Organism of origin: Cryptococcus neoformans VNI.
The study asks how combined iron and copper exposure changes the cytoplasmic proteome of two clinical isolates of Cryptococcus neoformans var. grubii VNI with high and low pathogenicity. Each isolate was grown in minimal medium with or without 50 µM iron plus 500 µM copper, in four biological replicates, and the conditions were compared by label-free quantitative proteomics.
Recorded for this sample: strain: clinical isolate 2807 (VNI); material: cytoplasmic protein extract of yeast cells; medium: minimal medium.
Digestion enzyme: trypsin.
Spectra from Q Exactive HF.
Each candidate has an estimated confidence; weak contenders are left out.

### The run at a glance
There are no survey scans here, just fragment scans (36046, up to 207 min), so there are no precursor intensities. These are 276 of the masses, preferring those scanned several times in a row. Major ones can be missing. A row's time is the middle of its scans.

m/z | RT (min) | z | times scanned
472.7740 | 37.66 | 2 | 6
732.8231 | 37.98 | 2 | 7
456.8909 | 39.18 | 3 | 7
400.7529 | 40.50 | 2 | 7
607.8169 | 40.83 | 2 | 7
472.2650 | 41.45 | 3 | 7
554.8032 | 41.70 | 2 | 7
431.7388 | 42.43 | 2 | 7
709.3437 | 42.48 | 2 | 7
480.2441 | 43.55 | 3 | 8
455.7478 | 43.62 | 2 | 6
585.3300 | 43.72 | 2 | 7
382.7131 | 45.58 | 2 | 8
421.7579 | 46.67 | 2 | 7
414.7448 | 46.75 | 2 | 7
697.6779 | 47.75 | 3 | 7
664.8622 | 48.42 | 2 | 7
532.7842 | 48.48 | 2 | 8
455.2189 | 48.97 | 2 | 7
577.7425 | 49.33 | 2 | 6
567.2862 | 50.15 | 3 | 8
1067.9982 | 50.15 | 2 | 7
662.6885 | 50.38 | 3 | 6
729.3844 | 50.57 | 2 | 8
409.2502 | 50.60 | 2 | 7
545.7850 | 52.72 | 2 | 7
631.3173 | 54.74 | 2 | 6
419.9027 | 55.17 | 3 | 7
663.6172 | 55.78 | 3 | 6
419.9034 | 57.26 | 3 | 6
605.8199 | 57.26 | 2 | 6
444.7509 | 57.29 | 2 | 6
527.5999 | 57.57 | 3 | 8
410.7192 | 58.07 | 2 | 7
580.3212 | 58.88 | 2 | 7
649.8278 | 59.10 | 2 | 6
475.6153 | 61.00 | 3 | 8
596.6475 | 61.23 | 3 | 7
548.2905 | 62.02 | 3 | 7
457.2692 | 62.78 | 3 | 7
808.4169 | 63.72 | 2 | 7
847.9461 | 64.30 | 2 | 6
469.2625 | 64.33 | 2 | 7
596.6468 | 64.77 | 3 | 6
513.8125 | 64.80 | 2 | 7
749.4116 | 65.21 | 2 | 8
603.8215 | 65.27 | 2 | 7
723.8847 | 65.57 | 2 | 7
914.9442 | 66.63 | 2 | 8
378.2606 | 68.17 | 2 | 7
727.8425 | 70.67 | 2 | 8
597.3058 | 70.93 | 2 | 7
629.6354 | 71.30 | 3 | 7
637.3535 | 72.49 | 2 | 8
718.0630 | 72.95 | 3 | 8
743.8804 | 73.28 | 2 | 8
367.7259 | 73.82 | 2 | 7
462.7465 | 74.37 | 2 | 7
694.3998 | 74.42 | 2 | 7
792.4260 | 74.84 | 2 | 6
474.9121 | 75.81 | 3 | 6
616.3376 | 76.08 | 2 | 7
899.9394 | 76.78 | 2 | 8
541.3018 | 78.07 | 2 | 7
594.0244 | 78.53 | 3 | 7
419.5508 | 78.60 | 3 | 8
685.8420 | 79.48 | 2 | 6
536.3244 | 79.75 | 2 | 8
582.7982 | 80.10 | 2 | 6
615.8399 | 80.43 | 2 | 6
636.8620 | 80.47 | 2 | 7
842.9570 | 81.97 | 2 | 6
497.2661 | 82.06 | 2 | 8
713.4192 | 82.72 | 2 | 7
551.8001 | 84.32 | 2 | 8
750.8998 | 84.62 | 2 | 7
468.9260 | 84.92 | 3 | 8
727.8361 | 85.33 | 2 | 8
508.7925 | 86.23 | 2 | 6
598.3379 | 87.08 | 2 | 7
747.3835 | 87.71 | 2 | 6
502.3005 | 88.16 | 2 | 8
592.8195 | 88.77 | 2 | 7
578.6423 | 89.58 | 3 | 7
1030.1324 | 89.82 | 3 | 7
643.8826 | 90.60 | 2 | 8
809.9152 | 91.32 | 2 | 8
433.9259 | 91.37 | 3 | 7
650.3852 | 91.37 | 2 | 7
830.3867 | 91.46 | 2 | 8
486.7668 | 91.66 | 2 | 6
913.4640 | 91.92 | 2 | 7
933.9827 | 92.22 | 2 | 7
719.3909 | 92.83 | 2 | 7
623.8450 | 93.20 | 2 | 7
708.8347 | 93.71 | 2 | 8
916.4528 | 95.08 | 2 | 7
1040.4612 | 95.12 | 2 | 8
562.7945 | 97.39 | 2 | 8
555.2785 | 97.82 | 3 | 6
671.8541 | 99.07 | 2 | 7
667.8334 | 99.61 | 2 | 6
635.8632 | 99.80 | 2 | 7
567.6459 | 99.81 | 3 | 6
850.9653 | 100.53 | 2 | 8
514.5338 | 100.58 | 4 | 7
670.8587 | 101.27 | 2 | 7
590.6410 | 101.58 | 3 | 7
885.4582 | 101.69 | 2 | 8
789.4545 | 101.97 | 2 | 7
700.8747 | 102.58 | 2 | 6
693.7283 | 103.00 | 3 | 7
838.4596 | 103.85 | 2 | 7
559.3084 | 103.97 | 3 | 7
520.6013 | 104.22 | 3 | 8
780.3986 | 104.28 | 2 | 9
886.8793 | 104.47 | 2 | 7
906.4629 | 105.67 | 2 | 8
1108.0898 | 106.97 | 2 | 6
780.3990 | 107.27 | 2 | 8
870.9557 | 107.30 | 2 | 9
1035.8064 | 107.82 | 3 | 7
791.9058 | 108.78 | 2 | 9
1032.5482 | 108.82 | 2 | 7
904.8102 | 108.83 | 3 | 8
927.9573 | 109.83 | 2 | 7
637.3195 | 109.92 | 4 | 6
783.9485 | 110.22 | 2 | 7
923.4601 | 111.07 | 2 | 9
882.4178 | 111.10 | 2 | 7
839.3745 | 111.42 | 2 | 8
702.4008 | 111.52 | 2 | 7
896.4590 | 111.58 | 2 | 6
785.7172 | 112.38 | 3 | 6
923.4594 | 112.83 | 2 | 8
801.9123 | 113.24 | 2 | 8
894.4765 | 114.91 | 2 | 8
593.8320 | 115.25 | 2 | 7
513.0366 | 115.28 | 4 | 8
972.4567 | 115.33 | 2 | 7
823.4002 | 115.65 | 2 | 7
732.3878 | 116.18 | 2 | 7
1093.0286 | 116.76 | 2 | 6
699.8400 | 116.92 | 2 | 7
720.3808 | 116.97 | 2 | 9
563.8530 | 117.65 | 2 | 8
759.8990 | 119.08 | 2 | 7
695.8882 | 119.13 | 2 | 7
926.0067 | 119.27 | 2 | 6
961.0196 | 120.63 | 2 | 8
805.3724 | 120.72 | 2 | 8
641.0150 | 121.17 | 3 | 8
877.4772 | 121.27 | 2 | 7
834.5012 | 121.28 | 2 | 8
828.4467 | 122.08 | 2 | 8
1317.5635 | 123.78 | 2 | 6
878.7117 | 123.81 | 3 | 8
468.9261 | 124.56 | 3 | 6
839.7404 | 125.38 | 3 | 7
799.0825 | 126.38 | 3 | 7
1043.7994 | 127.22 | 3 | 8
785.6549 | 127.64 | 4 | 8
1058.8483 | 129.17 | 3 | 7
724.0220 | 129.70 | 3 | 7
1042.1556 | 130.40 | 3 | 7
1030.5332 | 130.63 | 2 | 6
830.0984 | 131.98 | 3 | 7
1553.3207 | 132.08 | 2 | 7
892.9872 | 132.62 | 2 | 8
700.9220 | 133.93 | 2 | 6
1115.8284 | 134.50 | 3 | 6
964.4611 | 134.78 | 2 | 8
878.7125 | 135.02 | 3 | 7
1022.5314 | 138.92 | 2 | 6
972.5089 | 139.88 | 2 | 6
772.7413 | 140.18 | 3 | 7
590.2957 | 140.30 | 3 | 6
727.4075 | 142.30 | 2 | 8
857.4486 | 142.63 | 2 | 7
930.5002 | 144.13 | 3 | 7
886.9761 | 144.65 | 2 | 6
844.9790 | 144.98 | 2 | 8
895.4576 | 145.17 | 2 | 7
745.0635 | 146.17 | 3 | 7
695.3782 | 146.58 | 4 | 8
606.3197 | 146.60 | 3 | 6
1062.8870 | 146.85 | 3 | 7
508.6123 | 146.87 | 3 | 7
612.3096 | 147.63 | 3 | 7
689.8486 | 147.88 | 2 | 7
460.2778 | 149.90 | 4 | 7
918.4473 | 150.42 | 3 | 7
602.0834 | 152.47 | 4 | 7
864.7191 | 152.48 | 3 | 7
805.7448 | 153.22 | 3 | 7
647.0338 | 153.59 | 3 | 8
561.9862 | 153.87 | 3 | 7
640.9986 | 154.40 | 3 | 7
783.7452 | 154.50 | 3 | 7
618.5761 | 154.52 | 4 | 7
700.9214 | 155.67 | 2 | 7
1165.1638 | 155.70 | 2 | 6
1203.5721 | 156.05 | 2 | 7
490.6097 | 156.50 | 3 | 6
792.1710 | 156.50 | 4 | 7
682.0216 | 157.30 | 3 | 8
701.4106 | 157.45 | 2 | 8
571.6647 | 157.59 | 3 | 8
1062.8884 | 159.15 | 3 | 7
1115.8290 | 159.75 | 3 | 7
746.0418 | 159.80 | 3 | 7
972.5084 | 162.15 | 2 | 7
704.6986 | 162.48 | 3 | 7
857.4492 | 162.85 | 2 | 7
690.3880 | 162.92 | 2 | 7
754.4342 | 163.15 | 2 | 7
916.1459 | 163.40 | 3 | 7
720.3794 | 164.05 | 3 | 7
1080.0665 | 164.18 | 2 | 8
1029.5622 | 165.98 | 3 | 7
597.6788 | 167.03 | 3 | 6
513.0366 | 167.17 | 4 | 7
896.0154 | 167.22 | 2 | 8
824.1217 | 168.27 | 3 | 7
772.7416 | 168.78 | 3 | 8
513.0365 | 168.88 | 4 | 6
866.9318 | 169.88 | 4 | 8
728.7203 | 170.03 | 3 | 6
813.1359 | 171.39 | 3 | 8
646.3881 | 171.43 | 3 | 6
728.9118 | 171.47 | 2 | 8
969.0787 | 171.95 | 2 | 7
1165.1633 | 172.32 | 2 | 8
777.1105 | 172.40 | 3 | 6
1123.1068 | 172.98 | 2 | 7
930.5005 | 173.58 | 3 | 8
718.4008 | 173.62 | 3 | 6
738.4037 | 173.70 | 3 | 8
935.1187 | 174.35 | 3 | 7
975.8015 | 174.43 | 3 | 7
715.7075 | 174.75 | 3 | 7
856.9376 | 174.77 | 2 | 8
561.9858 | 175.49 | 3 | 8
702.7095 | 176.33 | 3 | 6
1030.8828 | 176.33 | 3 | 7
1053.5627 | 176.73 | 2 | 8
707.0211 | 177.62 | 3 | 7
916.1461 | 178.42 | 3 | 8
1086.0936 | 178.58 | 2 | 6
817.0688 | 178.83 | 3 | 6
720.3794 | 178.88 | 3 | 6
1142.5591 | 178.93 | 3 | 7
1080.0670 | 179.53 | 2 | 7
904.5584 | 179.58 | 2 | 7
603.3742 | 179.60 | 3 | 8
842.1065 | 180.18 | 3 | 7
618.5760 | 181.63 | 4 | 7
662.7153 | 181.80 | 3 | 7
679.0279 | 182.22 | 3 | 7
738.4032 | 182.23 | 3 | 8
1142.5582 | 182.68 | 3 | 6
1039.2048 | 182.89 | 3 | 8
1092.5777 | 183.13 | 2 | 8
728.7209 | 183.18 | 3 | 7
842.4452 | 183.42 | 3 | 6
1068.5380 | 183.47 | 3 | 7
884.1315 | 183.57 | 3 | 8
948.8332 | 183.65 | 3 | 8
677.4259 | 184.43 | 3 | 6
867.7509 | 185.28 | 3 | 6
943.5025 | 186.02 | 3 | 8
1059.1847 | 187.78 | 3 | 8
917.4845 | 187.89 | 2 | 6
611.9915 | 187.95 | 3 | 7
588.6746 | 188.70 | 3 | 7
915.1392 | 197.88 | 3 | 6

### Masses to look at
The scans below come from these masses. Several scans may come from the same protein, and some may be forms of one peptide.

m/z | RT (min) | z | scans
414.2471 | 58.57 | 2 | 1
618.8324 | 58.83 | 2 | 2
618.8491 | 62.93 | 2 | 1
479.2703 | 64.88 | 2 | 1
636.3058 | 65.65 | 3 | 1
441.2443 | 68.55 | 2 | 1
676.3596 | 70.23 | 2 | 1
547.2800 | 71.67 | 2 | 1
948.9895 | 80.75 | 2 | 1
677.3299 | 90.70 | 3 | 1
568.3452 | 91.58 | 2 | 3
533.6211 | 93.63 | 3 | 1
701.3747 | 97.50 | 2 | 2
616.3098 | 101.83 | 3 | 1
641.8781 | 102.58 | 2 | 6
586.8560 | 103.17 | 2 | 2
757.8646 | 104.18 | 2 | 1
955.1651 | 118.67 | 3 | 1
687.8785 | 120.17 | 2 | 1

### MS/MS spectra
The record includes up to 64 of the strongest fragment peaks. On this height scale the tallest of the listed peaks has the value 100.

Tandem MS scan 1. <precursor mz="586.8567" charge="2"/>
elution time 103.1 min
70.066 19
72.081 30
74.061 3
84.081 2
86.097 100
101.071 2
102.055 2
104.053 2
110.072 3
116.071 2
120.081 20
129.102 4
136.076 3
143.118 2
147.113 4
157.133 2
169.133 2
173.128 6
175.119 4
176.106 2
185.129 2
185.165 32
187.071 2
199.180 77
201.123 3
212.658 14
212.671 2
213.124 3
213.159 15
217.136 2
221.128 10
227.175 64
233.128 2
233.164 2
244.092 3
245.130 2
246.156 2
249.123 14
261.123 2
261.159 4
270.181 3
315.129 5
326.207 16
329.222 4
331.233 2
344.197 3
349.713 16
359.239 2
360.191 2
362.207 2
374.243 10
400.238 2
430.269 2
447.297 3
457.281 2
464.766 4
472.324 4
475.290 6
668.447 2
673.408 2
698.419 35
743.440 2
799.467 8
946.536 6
Fragment annotation: 175.119: y1 | 246.156: y2 | 359.239: y3 | 472.324: y4 | 698.419: y6 | 349.713: y6^2+ | 799.467: y7 | 400.238: y7^2+ | 946.536: y8 | 227.175: b2 | 374.243: b3 | 475.290: b4 | 464.766: y8-H2O^2+ | 457.281: b4-H2O | 199.180: a2 | 447.297: a4 | 157.133: internal IA-CO | 185.129: internal IA | 221.128: internal FT-CO | 233.164: internal LF-CO | 249.123: internal FT | 261.159: internal LF | 344.197: internal LFT-H2O | 362.207: internal LFT | 70.066: Imm-P | 74.061: Imm-T | 86.097: Imm-L/I | 102.055: Imm-E | 120.081: Imm-F
Sequence: LLFTPEIIAR 0.99
Source protein: Transmembrane protein (CNAG_01824, J9W1P9)

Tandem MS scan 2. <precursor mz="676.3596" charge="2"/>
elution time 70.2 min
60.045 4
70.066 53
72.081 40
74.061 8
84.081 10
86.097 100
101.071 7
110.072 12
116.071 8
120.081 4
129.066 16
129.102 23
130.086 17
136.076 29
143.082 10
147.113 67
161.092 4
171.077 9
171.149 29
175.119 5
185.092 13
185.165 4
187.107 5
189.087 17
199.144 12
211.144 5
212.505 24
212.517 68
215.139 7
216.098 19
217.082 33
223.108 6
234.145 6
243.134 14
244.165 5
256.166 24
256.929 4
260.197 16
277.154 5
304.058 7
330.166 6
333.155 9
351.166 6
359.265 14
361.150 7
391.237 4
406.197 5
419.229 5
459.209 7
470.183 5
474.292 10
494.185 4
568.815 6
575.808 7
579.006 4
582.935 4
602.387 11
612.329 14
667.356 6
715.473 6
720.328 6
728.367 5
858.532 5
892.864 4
Fragment annotation: no assignments
Sequence: unknown

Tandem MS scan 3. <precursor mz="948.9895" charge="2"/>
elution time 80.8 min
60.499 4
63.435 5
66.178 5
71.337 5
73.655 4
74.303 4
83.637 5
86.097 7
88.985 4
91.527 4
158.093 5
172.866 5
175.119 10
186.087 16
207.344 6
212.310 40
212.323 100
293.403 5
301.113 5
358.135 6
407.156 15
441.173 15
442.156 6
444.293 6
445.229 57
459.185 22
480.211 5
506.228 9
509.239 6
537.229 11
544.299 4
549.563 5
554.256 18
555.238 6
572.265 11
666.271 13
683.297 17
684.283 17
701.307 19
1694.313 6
Fragment annotation: 175.119: y1 | 444.293: y4 | 186.087: b2 | 301.113: b3 | 358.135: b4 | 459.185: b5 | 572.265: b6 | 701.307: b7 | 441.173: b5-H2O | 442.156: b5-NH3 | 554.256: b6-H2O | 555.238: b6-NH3 | 683.297: b7-H2O | 684.283: b7-NH3 | 158.093: a2 | 86.097: Imm-L/I
Sequence: NADGTLEPLPDTQTGIVR 0.90
Source protein: Transmembrane protein (CNAG_01824, J9W1P9)

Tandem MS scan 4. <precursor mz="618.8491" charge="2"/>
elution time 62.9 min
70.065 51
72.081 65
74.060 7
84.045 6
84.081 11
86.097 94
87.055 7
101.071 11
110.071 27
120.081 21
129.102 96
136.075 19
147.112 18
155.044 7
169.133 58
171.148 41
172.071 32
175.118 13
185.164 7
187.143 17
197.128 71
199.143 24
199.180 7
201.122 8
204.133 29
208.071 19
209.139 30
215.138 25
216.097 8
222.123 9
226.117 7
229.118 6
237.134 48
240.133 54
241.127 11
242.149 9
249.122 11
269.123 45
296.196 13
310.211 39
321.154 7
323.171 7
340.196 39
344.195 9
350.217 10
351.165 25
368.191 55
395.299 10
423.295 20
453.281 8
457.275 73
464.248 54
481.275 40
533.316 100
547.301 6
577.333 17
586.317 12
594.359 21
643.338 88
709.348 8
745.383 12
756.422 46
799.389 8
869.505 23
Fragment annotation: 147.112: y1 | 204.133: y2 | 457.275: y5 | 586.317: y6 | 643.338: y7 | 756.422: y8 | 869.505: y9 | 533.316: y11^2+ | 172.071: b2 | 269.123: b3 | 368.191: b4 | 481.275: b5 | 594.359: b6 | 129.102: y1-H2O | 155.044: b2-NH3 | 351.165: b4-NH3 | 464.248: b5-NH3 | 577.333: b6-NH3 | 241.127: a3 | 340.196: a4 | 453.281: a5 | 169.133: internal PV-CO | 197.128: internal PV | 310.211: internal PVL | 423.295: internal PVLI | 70.065: Imm-P | 72.081: Imm-V | 84.045: Imm-E-H2O | 84.081: Imm-K-NH3 | 86.097: Imm-L/I | 87.055: Imm-N
Sequence: GNPVLIGEPGVGK 0.99
Source protein: Heat shock protein (CNAG_07347, J9VL88)

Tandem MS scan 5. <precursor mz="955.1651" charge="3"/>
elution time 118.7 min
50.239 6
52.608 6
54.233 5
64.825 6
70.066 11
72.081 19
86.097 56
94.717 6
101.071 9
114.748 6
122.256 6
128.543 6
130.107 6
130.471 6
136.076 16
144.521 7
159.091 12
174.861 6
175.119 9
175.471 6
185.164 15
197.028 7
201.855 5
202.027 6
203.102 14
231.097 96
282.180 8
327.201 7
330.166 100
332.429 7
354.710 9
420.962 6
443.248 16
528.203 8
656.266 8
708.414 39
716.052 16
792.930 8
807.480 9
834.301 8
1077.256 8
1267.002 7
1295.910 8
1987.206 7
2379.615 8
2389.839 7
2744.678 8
Fragment annotation: 175.119: y1 | 708.414: y6 | 354.710: y6^2+ | 807.480: y7 | 231.097: b2 | 330.166: b3 | 443.248: b4 | 203.102: a2 | 327.201: internal VIN | 656.266: internal PEWDQ | 70.066: Imm-P | 72.081: Imm-V | 86.097: Imm-L/I | 101.071: Imm-Q | 136.076: Imm-Y | 159.091: Imm-W
Sequence: TEVINNNLNPEWDQIIYVPVHSIR 0.90
Source protein: Transmembrane protein (CNAG_01824, J9W1P9)

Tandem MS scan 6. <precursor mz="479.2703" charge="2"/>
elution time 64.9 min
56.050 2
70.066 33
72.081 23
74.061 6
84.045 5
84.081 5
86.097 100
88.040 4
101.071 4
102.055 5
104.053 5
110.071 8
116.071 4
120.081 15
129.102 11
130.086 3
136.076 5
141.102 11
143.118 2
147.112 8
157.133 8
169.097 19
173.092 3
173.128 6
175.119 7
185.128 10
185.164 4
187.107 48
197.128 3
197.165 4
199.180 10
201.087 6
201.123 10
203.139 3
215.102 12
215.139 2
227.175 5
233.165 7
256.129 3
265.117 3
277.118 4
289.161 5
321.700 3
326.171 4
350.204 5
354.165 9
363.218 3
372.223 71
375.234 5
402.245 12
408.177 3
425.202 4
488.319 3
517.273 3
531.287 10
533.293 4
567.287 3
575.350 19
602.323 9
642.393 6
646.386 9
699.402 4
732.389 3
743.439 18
Fragment annotation: 175.119: y1 | 375.234: y3 | 488.319: y4 | 575.350: y5 | 646.386: y6 | 743.439: y7 | 372.223: y7^2+ | 215.102: b2 | 363.218: y7-H2O^2+ | 88.040: a1 | 187.107: a2 | 141.102: internal PA-CO | 169.097: internal PA | 173.128: internal SL-CO | 197.128: internal VP | 199.180: internal LI-CO | 201.123: internal SL | 227.175: internal LI | 256.129: internal PAS | 70.066: Imm-P | 72.081: Imm-V | 86.097: Imm-L/I
Sequence: DVPASLISR 0.99
Source protein: Heat shock protein (CNAG_07347, J9VL88)

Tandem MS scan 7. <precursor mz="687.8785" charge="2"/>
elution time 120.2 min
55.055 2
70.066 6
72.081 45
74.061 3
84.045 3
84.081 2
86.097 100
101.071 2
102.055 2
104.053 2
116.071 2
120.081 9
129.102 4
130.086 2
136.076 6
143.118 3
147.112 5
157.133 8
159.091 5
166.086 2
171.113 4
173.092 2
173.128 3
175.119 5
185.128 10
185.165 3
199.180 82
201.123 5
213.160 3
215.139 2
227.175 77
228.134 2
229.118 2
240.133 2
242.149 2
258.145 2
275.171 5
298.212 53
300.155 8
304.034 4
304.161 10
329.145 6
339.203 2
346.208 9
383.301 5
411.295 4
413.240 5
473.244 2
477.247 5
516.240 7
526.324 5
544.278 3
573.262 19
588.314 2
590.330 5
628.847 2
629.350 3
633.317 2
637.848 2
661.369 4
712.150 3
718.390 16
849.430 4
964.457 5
Fragment annotation: 147.112: y1 | 275.171: y3 | 346.208: y4 | 477.247: y5 | 590.330: y6 | 661.369: y7 | 718.390: y8 | 849.430: y9 | 964.457: y10 | 227.175: b2 | 298.212: b3 | 411.295: b4 | 526.324: b5 | 129.102: y1-H2O | 130.086: y1-NH3 | 201.123: y2-NH3 | 258.145: y3-NH3 | 199.180: a2 | 383.301: a4 | 157.133: internal LA-CO | 185.128: internal LA | 229.118: internal LD | 242.149: internal GAL | 300.155: internal ALD | 413.240: internal LALD | 84.081: Imm-K-NH3 | 86.097: Imm-L/I | 104.053: Imm-M
Sequence: LLALDMGALMAGAK 0.99
Source protein: Heat shock protein (CNAG_07347, J9VL88)

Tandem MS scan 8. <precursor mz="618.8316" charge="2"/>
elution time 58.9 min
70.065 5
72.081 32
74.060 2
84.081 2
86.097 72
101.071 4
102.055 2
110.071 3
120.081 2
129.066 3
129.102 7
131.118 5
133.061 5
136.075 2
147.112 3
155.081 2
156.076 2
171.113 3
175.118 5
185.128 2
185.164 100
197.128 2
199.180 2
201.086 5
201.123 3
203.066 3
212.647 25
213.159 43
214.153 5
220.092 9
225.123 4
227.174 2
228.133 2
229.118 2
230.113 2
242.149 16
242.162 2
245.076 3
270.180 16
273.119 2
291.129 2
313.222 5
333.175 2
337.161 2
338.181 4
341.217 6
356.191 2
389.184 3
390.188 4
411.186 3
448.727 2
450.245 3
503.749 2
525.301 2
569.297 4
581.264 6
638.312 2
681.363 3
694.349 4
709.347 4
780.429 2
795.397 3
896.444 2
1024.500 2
Fragment annotation: 175.118: y1 | 338.181: y2 | 581.264: y4 | 694.349: y5 | 795.397: y6 | 896.444: y7 | 448.727: y7^2+ | 1024.500: y9 | 569.297: y10^2+ | 213.159: b2 | 270.180: b3 | 341.217: b4 | 503.749: y9-H2O^2+ | 525.301: b6-H2O | 185.164: a2 | 313.222: a4 | 101.071: internal GA-CO | 129.066: internal GA | 171.113: internal IG | 228.133: internal LN | 230.113: internal GAT | 242.149: internal IGA | 72.081: Imm-V | 74.060: Imm-T | 86.097: Imm-L/I | 102.055: Imm-E | 136.075: Imm-Y
Sequence: VIGATTLNEYR 0.99
Source protein: Heat shock protein (CNAG_07347, J9VL88)

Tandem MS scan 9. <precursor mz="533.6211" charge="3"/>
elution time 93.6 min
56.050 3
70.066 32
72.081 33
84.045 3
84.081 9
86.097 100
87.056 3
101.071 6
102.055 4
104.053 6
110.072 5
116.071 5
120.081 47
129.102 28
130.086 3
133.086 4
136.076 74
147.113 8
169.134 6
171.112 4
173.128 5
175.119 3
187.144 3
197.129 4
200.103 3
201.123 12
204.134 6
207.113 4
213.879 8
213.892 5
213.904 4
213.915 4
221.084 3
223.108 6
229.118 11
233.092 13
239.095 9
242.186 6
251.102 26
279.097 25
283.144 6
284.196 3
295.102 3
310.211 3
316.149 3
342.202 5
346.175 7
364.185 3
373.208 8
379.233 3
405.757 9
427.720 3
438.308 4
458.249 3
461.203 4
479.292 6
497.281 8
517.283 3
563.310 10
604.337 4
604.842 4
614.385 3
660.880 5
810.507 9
Fragment annotation: 147.113: y1 | 373.208: y3 | 614.385: y5 | 810.507: y7 | 405.757: y7^2+ | 479.292: y8^2+ | 604.337: y10^2+ | 660.880: y11^2+ | 279.097: b2 | 129.102: y1-H2O | 130.086: y1-NH3 | 461.203: b4-H2O | 251.102: a2 | 364.185: a3 | 169.134: internal PV-CO | 173.128: internal LS-CO | 197.129: internal PV | 201.123: internal LS | 229.118: internal DL | 242.186: internal LK | 310.211: internal PVL | 316.149: internal DLS | 438.308: internal PVLK | 70.066: Imm-P | 72.081: Imm-V | 84.045: Imm-E-H2O | 84.081: Imm-K-NH3 | 86.097: Imm-L/I | 102.055: Imm-E | 120.081: Imm-F | 136.076: Imm-Y | 604.842: y10^2+ iso1
Sequence: YDLSYFPVLKPEK 0.99
Source protein: Transmembrane protein (CNAG_01824, J9W1P9)

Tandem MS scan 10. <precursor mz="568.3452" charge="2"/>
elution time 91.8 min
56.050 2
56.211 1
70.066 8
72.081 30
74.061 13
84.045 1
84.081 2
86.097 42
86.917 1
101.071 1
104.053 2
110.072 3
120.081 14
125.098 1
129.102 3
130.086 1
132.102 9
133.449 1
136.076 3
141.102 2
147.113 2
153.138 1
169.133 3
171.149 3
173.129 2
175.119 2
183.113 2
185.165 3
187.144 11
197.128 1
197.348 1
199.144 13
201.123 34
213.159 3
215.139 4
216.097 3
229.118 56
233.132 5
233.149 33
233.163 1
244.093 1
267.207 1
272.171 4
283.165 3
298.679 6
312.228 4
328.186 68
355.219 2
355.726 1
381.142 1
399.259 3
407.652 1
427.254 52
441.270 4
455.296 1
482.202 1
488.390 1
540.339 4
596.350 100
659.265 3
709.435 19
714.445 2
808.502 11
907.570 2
Fragment annotation: 147.113: y1 | 808.502: y7 | 907.570: y8 | 229.118: b2 | 328.186: b3 | 129.102: y1-H2O | 130.086: y1-NH3 | 201.123: a2 | 185.165: internal LV-CO | 213.159: internal LV | 72.081: Imm-V | 84.045: Imm-Q-NH3 | 84.081: Imm-K-NH3 | 86.097: Imm-L/I | 101.071: Imm-Q | 110.072: Imm-H
Sequence: DLVHQIVLAK 0.80
Source protein: Uncharacterized protein (CNAG_03703, J9VGD4), if the peptide is right

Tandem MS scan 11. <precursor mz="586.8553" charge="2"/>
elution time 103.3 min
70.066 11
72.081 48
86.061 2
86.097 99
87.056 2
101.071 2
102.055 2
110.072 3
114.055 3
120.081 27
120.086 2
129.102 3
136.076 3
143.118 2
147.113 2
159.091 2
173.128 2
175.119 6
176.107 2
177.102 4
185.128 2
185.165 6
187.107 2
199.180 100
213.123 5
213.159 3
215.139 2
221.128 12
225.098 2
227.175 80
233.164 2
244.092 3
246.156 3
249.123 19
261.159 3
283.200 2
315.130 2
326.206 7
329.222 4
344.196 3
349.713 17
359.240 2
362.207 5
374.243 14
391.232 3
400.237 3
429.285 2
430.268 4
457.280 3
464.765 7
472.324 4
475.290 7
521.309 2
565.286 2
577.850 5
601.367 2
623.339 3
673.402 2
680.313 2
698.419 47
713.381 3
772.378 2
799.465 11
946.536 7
Same precursor as scan 1 and at about the same time. The peaks in common include scan 1's y2, y3, y4, y6, y6^2+, y7, y7^2+ and y8.
Fragment annotation: 175.119: y1 | 246.156: y2 | 359.240: y3 | 472.324: y4 | 601.367: y5 | 698.419: y6 | 349.713: y6^2+ | 799.465: y7 | 400.237: y7^2+ | 946.536: y8 | 227.175: b2 | 374.243: b3 | 475.290: b4 | 391.232: y7-H2O^2+ | 464.765: y8-H2O^2+ | 521.309: y9-H2O^2+ | 457.280: b4-H2O | 199.180: a2 | 577.850: parent-H2O^2+ | 185.128: internal IA | 221.128: internal FT-CO | 233.164: internal LF-CO | 249.123: internal FT | 261.159: internal LF | 344.196: internal LFT-H2O | 362.207: internal LFT | 70.066: Imm-P | 86.097: Imm-L/I | 102.055: Imm-E | 120.081: Imm-F
Sequence: LLFTPEIIAR 0.99
Source protein: Transmembrane protein (CNAG_01824, J9W1P9)

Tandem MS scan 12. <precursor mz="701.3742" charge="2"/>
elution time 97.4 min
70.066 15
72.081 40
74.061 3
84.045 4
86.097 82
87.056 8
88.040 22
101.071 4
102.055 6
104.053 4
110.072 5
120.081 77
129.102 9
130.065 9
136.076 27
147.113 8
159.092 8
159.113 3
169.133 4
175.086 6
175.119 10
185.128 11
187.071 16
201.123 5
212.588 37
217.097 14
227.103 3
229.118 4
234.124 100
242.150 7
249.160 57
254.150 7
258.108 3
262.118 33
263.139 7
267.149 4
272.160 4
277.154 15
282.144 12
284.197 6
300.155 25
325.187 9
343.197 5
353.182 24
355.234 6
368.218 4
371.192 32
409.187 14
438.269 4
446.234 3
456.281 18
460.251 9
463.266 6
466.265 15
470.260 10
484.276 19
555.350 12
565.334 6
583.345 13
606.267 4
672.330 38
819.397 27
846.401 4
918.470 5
Fragment annotation: 175.119: y1 | 460.251: y4 | 672.330: y6 | 819.397: y7 | 918.470: y8 | 187.071: b2 | 300.155: b3 | 371.192: b4 | 484.276: b5 | 583.345: b6 | 282.144: b3-H2O | 353.182: b4-H2O | 466.265: b5-H2O | 565.334: b6-H2O | 102.055: a1 | 272.160: a3 | 343.197: a4 | 456.281: a5 | 555.350: a6 | 185.128: internal IA | 242.150: internal GIA | 284.197: internal ALV | 355.234: internal GIAL | 70.066: Imm-P | 72.081: Imm-V | 74.061: Imm-T | 84.045: Imm-E-H2O | 86.097: Imm-L/I | 88.040: Imm-D | 120.081: Imm-F
Sequence: EGIALVFPDTSPR 0.99
Source protein: S-formylglutathione hydrolase (CNAG_06170, J9VVD4)

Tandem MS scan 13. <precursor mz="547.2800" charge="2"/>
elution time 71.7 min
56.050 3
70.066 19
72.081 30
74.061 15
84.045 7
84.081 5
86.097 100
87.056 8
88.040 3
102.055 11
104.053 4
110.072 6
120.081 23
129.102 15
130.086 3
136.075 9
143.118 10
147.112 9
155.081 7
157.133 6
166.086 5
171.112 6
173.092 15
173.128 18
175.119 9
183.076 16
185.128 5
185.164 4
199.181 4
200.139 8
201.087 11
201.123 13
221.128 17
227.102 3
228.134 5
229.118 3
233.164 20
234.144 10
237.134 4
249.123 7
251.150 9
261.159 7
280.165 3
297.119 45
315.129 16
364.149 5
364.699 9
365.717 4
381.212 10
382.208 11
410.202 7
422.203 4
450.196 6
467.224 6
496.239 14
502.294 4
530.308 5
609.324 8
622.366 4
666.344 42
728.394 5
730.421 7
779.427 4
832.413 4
Fragment annotation: 147.112: y1 | 234.144: y2 | 381.212: y3 | 496.239: y4 | 609.324: y5 | 666.344: y6 | 779.427: y7 | 201.087: b2 | 315.129: b3 | 129.102: y1-H2O | 130.086: y1-NH3 | 183.076: b2-H2O | 297.119: b3-H2O | 410.202: b4-H2O | 467.224: b5-H2O | 102.055: a1 | 173.092: a2 | 143.118: internal LG-CO | 171.112: internal LG | 200.139: internal NL-CO | 201.123: internal LD-CO | 228.134: internal NL | 229.118: internal LD | 84.045: Imm-E-H2O | 84.081: Imm-K-NH3 | 86.097: Imm-L/I | 87.056: Imm-N | 88.040: Imm-D | 120.081: Imm-F
Sequence: EANLGLDFSK 0.99
Source protein: S-formylglutathione hydrolase (CNAG_06170, J9VVD4)

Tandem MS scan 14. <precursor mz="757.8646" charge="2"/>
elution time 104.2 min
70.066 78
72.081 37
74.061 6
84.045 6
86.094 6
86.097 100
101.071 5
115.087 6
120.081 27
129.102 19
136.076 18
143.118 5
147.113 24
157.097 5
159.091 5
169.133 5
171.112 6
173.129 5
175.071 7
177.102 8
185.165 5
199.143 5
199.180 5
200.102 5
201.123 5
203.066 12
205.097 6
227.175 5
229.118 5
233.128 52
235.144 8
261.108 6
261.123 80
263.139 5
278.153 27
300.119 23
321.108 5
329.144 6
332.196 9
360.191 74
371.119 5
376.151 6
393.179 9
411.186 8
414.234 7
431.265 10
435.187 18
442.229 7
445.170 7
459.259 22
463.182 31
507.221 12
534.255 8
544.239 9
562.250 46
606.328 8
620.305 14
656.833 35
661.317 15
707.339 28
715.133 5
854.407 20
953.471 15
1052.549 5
Fragment annotation: 147.113: y1 | 278.153: y2 | 393.179: y3 | 507.221: y4 | 620.305: y5 | 707.339: y6 | 854.407: y7 | 953.471: y8 | 1052.549: y9 | 656.833: y11^2+ | 203.066: b2 | 300.119: b3 | 463.182: b4 | 562.250: b5 | 661.317: b6 | 129.102: y1-H2O | 261.123: y2-NH3 | 376.151: y3-NH3 | 445.170: b4-H2O | 544.239: b5-H2O | 175.071: a2 | 435.187: a4 | 534.255: a5 | 173.129: internal SL-CO | 199.143: internal VV | 201.123: internal SL | 235.144: internal YV-CO | 263.139: internal YV | 360.191: internal PYV | 459.259: internal PYVV | 606.328: internal PYVVF | 70.066: Imm-P | 72.081: Imm-V | 86.097: Imm-L/I | 120.081: Imm-F | 136.076: Imm-Y
Sequence: SDPYVVFSLNDMK 0.99
Source protein: Transmembrane protein (CNAG_01824, J9W1P9)

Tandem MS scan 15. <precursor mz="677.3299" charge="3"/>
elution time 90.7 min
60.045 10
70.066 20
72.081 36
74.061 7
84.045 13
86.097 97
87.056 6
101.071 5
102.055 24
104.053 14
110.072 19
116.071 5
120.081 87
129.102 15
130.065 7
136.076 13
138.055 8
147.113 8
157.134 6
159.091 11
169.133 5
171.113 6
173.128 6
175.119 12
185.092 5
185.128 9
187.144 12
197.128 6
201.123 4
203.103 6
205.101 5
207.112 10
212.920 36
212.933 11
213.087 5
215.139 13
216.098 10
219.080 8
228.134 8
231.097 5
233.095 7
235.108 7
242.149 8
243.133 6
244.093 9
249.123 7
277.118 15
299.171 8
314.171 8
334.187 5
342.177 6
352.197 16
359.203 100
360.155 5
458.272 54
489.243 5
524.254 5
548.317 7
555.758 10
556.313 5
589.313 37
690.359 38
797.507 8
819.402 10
Fragment annotation: 175.119: y1 | 359.203: y3 | 458.272: y4 | 589.313: y5 | 690.359: y6 | 819.402: y7 | 215.139: b2 | 352.197: b3 | 548.317: b5 | 489.243: b8^2+ | 342.177: y3-NH3 | 197.128: b2-H2O | 334.187: b3-H2O | 74.061: a1 | 187.144: a2 | 185.092: internal PS | 203.103: internal ET-CO | 205.101: internal TM-CO | 207.112: internal SF-CO | 213.087: internal ET-H2O | 216.098: internal NE-CO | 231.097: internal ET | 233.095: internal TM | 235.108: internal SF | 244.093: internal NE | 249.123: internal FE-CO | 277.118: internal FE | 60.045: Imm-S | 70.066: Imm-P | 72.081: Imm-V | 84.045: Imm-E-H2O | 86.097: Imm-L/I | 87.056: Imm-N | 102.055: Imm-E | 104.053: Imm-M | 110.072: Imm-H | 120.081: Imm-F | 159.091: Imm-W
Sequence: TIHPVWNESFETMVPSR 0.99
Source protein: Transmembrane protein (CNAG_01824, J9W1P9)

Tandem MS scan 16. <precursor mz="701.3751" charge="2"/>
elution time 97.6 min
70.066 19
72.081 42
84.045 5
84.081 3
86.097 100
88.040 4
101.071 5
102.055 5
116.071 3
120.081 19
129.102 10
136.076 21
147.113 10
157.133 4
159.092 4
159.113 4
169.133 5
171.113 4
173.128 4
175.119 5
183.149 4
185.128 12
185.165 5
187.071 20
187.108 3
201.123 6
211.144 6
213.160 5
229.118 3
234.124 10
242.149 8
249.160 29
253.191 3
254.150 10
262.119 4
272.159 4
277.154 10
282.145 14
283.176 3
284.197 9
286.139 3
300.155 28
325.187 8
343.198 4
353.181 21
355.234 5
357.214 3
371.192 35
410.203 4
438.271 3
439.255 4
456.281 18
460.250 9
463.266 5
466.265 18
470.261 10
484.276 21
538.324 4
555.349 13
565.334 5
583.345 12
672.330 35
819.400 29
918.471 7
The same precursor as scan 12 and at about the same time. Shared peaks include that scan's b4, b5, b6, y1, y4, y6, y7 and y8.
Fragment annotation: 175.119: y1 | 460.250: y4 | 672.330: y6 | 819.400: y7 | 410.203: y7^2+ | 918.471: y8 | 187.071: b2 | 300.155: b3 | 371.192: b4 | 484.276: b5 | 583.345: b6 | 282.145: b3-H2O | 353.181: b4-H2O | 466.265: b5-H2O | 565.334: b6-H2O | 102.055: a1 | 272.159: a3 | 343.198: a4 | 456.281: a5 | 555.349: a6 | 157.133: internal IA-CO | 171.113: internal GI | 185.128: internal IA | 185.165: internal LV-CO | 213.160: internal LV | 242.149: internal GIA | 284.197: internal ALV | 286.139: internal TSP | 355.234: internal GIAL | 70.066: Imm-P | 72.081: Imm-V | 84.045: Imm-E-H2O | 86.097: Imm-L/I | 88.040: Imm-D | 120.081: Imm-F
Sequence: EGIALVFPDTSPR 0.99
Source protein: S-formylglutathione hydrolase (CNAG_06170, J9VVD4)

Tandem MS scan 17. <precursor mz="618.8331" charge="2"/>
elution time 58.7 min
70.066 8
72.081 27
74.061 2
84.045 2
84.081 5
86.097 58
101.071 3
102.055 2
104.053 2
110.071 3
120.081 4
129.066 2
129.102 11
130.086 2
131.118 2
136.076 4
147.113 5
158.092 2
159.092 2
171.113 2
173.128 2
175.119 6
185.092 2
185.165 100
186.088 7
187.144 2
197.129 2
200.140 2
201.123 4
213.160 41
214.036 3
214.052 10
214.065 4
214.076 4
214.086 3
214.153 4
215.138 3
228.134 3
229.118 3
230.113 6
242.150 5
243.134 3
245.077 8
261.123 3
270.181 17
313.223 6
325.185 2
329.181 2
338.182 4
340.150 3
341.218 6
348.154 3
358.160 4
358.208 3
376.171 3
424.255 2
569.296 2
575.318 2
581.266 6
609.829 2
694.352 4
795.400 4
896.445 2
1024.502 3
Same precursor as scan 8 and at about the same time. Shared peaks include that scan's y1, y2, y4, y5, y6, y7, y9 and y10^2+.
Fragment annotation: 175.119: y1 | 338.182: y2 | 581.266: y4 | 694.352: y5 | 795.400: y6 | 896.445: y7 | 1024.502: y9 | 569.296: y10^2+ | 213.160: b2 | 270.181: b3 | 341.218: b4 | 158.092: y1-NH3 | 424.255: b5-H2O | 185.165: a2 | 313.223: a4 | 609.829: parent-H2O^2+ | 101.071: internal GA-CO | 129.066: internal GA | 171.113: internal IG | 187.144: internal TL-CO | 197.129: internal TL-H2O | 200.140: internal LN-CO | 215.138: internal TL | 228.134: internal LN | 230.113: internal GAT | 242.150: internal IGA | 329.181: internal TLN | 72.081: Imm-V | 74.061: Imm-T | 84.045: Imm-E-H2O | 86.097: Imm-L/I | 102.055: Imm-E | 136.076: Imm-Y
Sequence: VIGATTLNEYR 0.99
Source protein: Heat shock protein (CNAG_07347, J9VL88)

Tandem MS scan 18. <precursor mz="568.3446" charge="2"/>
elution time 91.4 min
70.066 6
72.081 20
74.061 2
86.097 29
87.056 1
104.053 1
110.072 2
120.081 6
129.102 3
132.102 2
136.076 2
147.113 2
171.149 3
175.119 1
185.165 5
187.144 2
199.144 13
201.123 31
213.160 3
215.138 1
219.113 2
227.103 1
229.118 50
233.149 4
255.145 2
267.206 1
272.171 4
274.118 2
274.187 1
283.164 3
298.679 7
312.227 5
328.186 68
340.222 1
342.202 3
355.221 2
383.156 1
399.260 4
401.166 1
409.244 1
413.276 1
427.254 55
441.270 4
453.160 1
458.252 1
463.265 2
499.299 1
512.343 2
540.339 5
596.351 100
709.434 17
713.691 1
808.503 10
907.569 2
Fragment annotation: 147.113: y1 | 808.503: y7 | 907.569: y8 | 229.118: b2 | 328.186: b3 | 129.102: y1-H2O | 413.276: y4-NH3 | 201.123: a2 | 185.165: internal LV-CO | 213.160: internal LV | 72.081: Imm-V | 86.097: Imm-L/I | 110.072: Imm-H
Sequence: DLVHQIVLAK 0.80
Source protein: Uncharacterized protein (CNAG_03703, J9VGD4), if the peptide is right

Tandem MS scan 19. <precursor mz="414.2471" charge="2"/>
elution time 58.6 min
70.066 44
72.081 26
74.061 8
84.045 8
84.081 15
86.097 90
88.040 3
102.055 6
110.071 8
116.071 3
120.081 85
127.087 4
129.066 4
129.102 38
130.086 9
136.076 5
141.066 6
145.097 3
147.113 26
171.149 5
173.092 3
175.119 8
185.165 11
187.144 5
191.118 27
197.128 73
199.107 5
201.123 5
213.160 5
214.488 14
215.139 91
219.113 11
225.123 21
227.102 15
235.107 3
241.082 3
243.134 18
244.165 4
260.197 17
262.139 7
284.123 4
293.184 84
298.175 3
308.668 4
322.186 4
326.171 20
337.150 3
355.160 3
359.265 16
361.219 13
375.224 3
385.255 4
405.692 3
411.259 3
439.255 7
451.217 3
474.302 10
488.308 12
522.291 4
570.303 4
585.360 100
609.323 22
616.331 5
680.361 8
Fragment annotation: 147.113: y1 | 260.197: y2 | 359.265: y3 | 488.308: y4 | 585.360: y5 | 293.184: y5^2+ | 243.134: b2 | 129.102: y1-H2O | 130.086: y1-NH3 | 225.123: b2-H2O | 451.217: b4-H2O | 102.055: a1 | 215.139: a2 | 185.165: internal VL-CO | 199.107: internal PE-CO | 213.160: internal VL | 227.102: internal PE | 326.171: internal PEV | 439.255: internal LPEV | 70.066: Imm-P | 72.081: Imm-V | 84.045: Imm-E-H2O | 84.081: Imm-K-NH3 | 86.097: Imm-L/I
Sequence: ELPEVLK 0.85
Source protein: S-formylglutathione hydrolase (CNAG_06170, J9VVD4)

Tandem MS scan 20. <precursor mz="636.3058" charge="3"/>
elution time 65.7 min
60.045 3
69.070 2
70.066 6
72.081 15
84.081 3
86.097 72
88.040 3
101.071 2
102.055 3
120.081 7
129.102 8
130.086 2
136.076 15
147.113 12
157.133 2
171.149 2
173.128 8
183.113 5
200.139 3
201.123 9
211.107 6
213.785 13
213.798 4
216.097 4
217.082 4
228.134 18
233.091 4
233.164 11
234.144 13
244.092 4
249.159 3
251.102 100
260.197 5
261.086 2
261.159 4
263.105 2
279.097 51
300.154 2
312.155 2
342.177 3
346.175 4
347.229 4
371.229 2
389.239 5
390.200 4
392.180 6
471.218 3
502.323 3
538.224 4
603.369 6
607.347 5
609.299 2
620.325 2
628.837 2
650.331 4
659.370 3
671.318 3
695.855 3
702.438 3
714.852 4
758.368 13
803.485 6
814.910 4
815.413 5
Fragment annotation: 147.113: y1 | 234.144: y2 | 347.229: y3 | 607.347: y5 | 650.331: y11^2+ | 714.852: y12^2+ | 758.368: y13^2+ | 814.910: y14^2+ | 279.097: b2 | 392.180: b3 | 129.102: y1-H2O | 130.086: y1-NH3 | 261.086: b2-H2O | 88.040: a1 | 251.102: a2 | 173.128: internal IS-CO | 183.113: internal IS-H2O | 201.123: internal IS | 217.082: internal SE | 60.045: Imm-S | 70.066: Imm-P | 84.081: Imm-K-NH3 | 86.097: Imm-L/I | 101.071: Imm-Q | 102.055: Imm-E | 136.076: Imm-Y | 815.413: y14^2+ iso1
Sequence: DYISESGEQKYPYISK 0.99
Source protein: Transmembrane protein (CNAG_01824, J9W1P9)

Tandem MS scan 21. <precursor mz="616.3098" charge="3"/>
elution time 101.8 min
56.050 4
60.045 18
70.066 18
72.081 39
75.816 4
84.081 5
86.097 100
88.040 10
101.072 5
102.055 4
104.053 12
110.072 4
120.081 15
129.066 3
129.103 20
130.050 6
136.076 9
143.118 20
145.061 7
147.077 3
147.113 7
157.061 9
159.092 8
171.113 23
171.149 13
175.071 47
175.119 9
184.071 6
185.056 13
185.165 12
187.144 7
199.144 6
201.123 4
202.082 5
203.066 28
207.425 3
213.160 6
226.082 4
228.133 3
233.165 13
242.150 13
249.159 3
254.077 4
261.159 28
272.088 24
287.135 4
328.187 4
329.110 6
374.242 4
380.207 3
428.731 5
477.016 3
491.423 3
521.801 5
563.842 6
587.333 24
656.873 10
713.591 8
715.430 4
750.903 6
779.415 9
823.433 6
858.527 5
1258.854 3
Fragment annotation: 175.119: y1 | 587.333: y5 | 715.430: y6 | 563.842: y10^2+ | 656.873: y12^2+ | 750.903: y14^2+ | 779.415: y15^2+ | 203.066: b2 | 185.056: b2-H2O | 272.088: b3-H2O | 329.110: b4-H2O | 88.040: a1 | 175.071: a2 | 145.061: internal SG | 184.071: internal SGG-H2O | 202.082: internal SGG | 228.133: internal NL | 60.045: Imm-S | 70.066: Imm-P | 84.081: Imm-K-NH3 | 86.097: Imm-L/I | 104.053: Imm-M
Sequence: DSSGGMDAANLLKPMLAR 0.90
Source protein: Heat shock protein (CNAG_07347, J9VL88)

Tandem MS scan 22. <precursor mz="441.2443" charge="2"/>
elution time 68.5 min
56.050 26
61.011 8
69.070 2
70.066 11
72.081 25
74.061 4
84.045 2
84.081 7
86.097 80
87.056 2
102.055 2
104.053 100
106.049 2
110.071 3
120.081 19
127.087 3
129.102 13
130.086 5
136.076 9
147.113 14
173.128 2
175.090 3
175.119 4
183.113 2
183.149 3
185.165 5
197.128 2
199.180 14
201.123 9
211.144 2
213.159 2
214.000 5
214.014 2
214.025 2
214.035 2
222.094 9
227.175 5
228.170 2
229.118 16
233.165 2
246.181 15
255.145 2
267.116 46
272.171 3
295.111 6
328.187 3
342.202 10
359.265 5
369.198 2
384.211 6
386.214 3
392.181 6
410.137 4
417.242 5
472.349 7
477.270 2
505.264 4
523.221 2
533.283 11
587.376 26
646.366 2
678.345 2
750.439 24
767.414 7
Fragment annotation: 147.113: y1 | 246.181: y2 | 359.265: y3 | 472.349: y4 | 587.376: y5 | 750.439: y6 | 295.111: b2 | 410.137: b3 | 523.221: b4 | 129.102: y1-H2O | 130.086: y1-NH3 | 228.170: y2-H2O | 267.116: a2 | 185.165: internal IV-CO | 199.180: internal LI-CO | 201.123: internal DL-CO | 213.159: internal IV | 227.175: internal LI | 229.118: internal DL | 342.202: internal DLI | 392.181: internal YDL | 505.264: internal YDLI | 72.081: Imm-V | 84.081: Imm-K-NH3 | 86.097: Imm-L/I | 104.053: Imm-M | 136.076: Imm-Y
Sequence: MYDLIVK 0.99
Source protein: S-formylglutathione hydrolase (CNAG_06170, J9VVD4)

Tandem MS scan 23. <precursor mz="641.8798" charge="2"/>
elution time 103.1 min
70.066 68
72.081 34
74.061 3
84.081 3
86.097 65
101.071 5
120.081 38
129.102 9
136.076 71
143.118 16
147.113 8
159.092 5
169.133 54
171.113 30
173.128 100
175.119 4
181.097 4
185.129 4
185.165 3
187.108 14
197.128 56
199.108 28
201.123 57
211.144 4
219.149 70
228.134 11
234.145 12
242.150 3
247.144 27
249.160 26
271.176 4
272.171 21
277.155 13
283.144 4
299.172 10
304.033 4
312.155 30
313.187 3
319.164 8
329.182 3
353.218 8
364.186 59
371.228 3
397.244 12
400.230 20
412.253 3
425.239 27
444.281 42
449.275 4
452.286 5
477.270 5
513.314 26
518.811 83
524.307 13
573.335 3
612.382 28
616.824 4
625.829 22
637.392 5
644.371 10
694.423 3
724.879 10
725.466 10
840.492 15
Fragment annotation: 175.119: y1 | 272.171: y2 | 400.230: y3 | 513.314: y4 | 612.382: y5 | 725.466: y6 | 840.492: y7 | 518.811: y9^2+ | 247.144: b2 | 219.149: a2 | 312.155: internal PVD | 425.239: internal PVDI | 524.307: internal PVDIV | 637.392: internal PVDIVL | 70.066: Imm-P | 72.081: Imm-V | 86.097: Imm-L/I | 101.071: Imm-Q | 120.081: Imm-F
Sequence: FVPVDIVLQPR 0.99
Source protein: Transmembrane protein (CNAG_01824, J9W1P9)
Likely interfering peptide: AVGALNIADAVLR/2 at m/z 641.88, with 171.113: b2 | 228.134: b3 | 299.172: b4 | 412.253: b5 | 573.335: y5 | 644.371: y6

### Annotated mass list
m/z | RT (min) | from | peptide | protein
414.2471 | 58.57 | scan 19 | ELPEVLK | S-formylglutathione hydrolase (J9VVD4)
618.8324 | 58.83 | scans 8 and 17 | VIGATTLNEYR | Heat shock protein (J9VL88)
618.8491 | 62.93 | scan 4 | GNPVLIGEPGVGK | Heat shock protein (J9VL88)
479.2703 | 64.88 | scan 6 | DVPASLISR | Heat shock protein (J9VL88)
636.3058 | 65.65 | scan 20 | DYISESGEQKYPYISK | Transmembrane protein (J9W1P9)
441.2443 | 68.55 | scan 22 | MYDLIVK | S-formylglutathione hydrolase (J9VVD4)
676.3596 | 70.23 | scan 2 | no label | -
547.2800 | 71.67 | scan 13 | EANLGLDFSK | S-formylglutathione hydrolase (J9VVD4)
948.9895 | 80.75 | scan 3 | NADGTLEPLPDTQTGIVR | Transmembrane protein (J9W1P9)
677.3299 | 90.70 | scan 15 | TIHPVWNESFETMVPSR | Transmembrane protein (J9W1P9)
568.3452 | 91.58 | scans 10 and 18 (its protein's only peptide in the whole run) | DLVHQIVLAK (uncertain) | Uncharacterized protein (J9VGD4), if the peptide is right (rests on one peptide)
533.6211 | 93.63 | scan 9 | YDLSYFPVLKPEK | Transmembrane protein (J9W1P9)
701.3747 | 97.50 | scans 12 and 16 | EGIALVFPDTSPR | S-formylglutathione hydrolase (J9VVD4)
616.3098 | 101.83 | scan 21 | DSSGGMDAANLLKPMLAR | Heat shock protein (J9VL88)
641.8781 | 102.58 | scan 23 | FVPVDIVLQPR | Transmembrane protein (J9W1P9)
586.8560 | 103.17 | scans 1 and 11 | LLFTPEIIAR | Transmembrane protein (J9W1P9)
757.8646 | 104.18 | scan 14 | SDPYVVFSLNDMK | Transmembrane protein (J9W1P9)
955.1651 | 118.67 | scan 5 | TEVINNNLNPEWDQIIYVPVHSIR | Transmembrane protein (J9W1P9)
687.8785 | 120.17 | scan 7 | LLALDMGALMAGAK | Heat shock protein (J9VL88)

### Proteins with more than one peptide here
- Scans 1, 3, 5, 9, 11, 14, 15, 20 and 23: 8 peptides of Transmembrane protein (CNAG_01824, J9W1P9). These scans cover residues 583-613, 791-814, 842-857, 1120-1130, 1158-1170, 1180-1196 and 1254-1263 of its 1550 residues.
- Scans 4, 6, 7, 8, 17 and 21: 5 peptides of Heat shock protein (CNAG_07347, J9VL88). These scans cover residues 209-221, 236-258, 299-316 and 321-331 of its 898 residues.
- Scans 12, 13, 16, 19 and 22: 4 peptides of S-formylglutathione hydrolase (CNAG_06170, J9VVD4). These scans cover residues 76-88 and 122-145 of its 280 residues.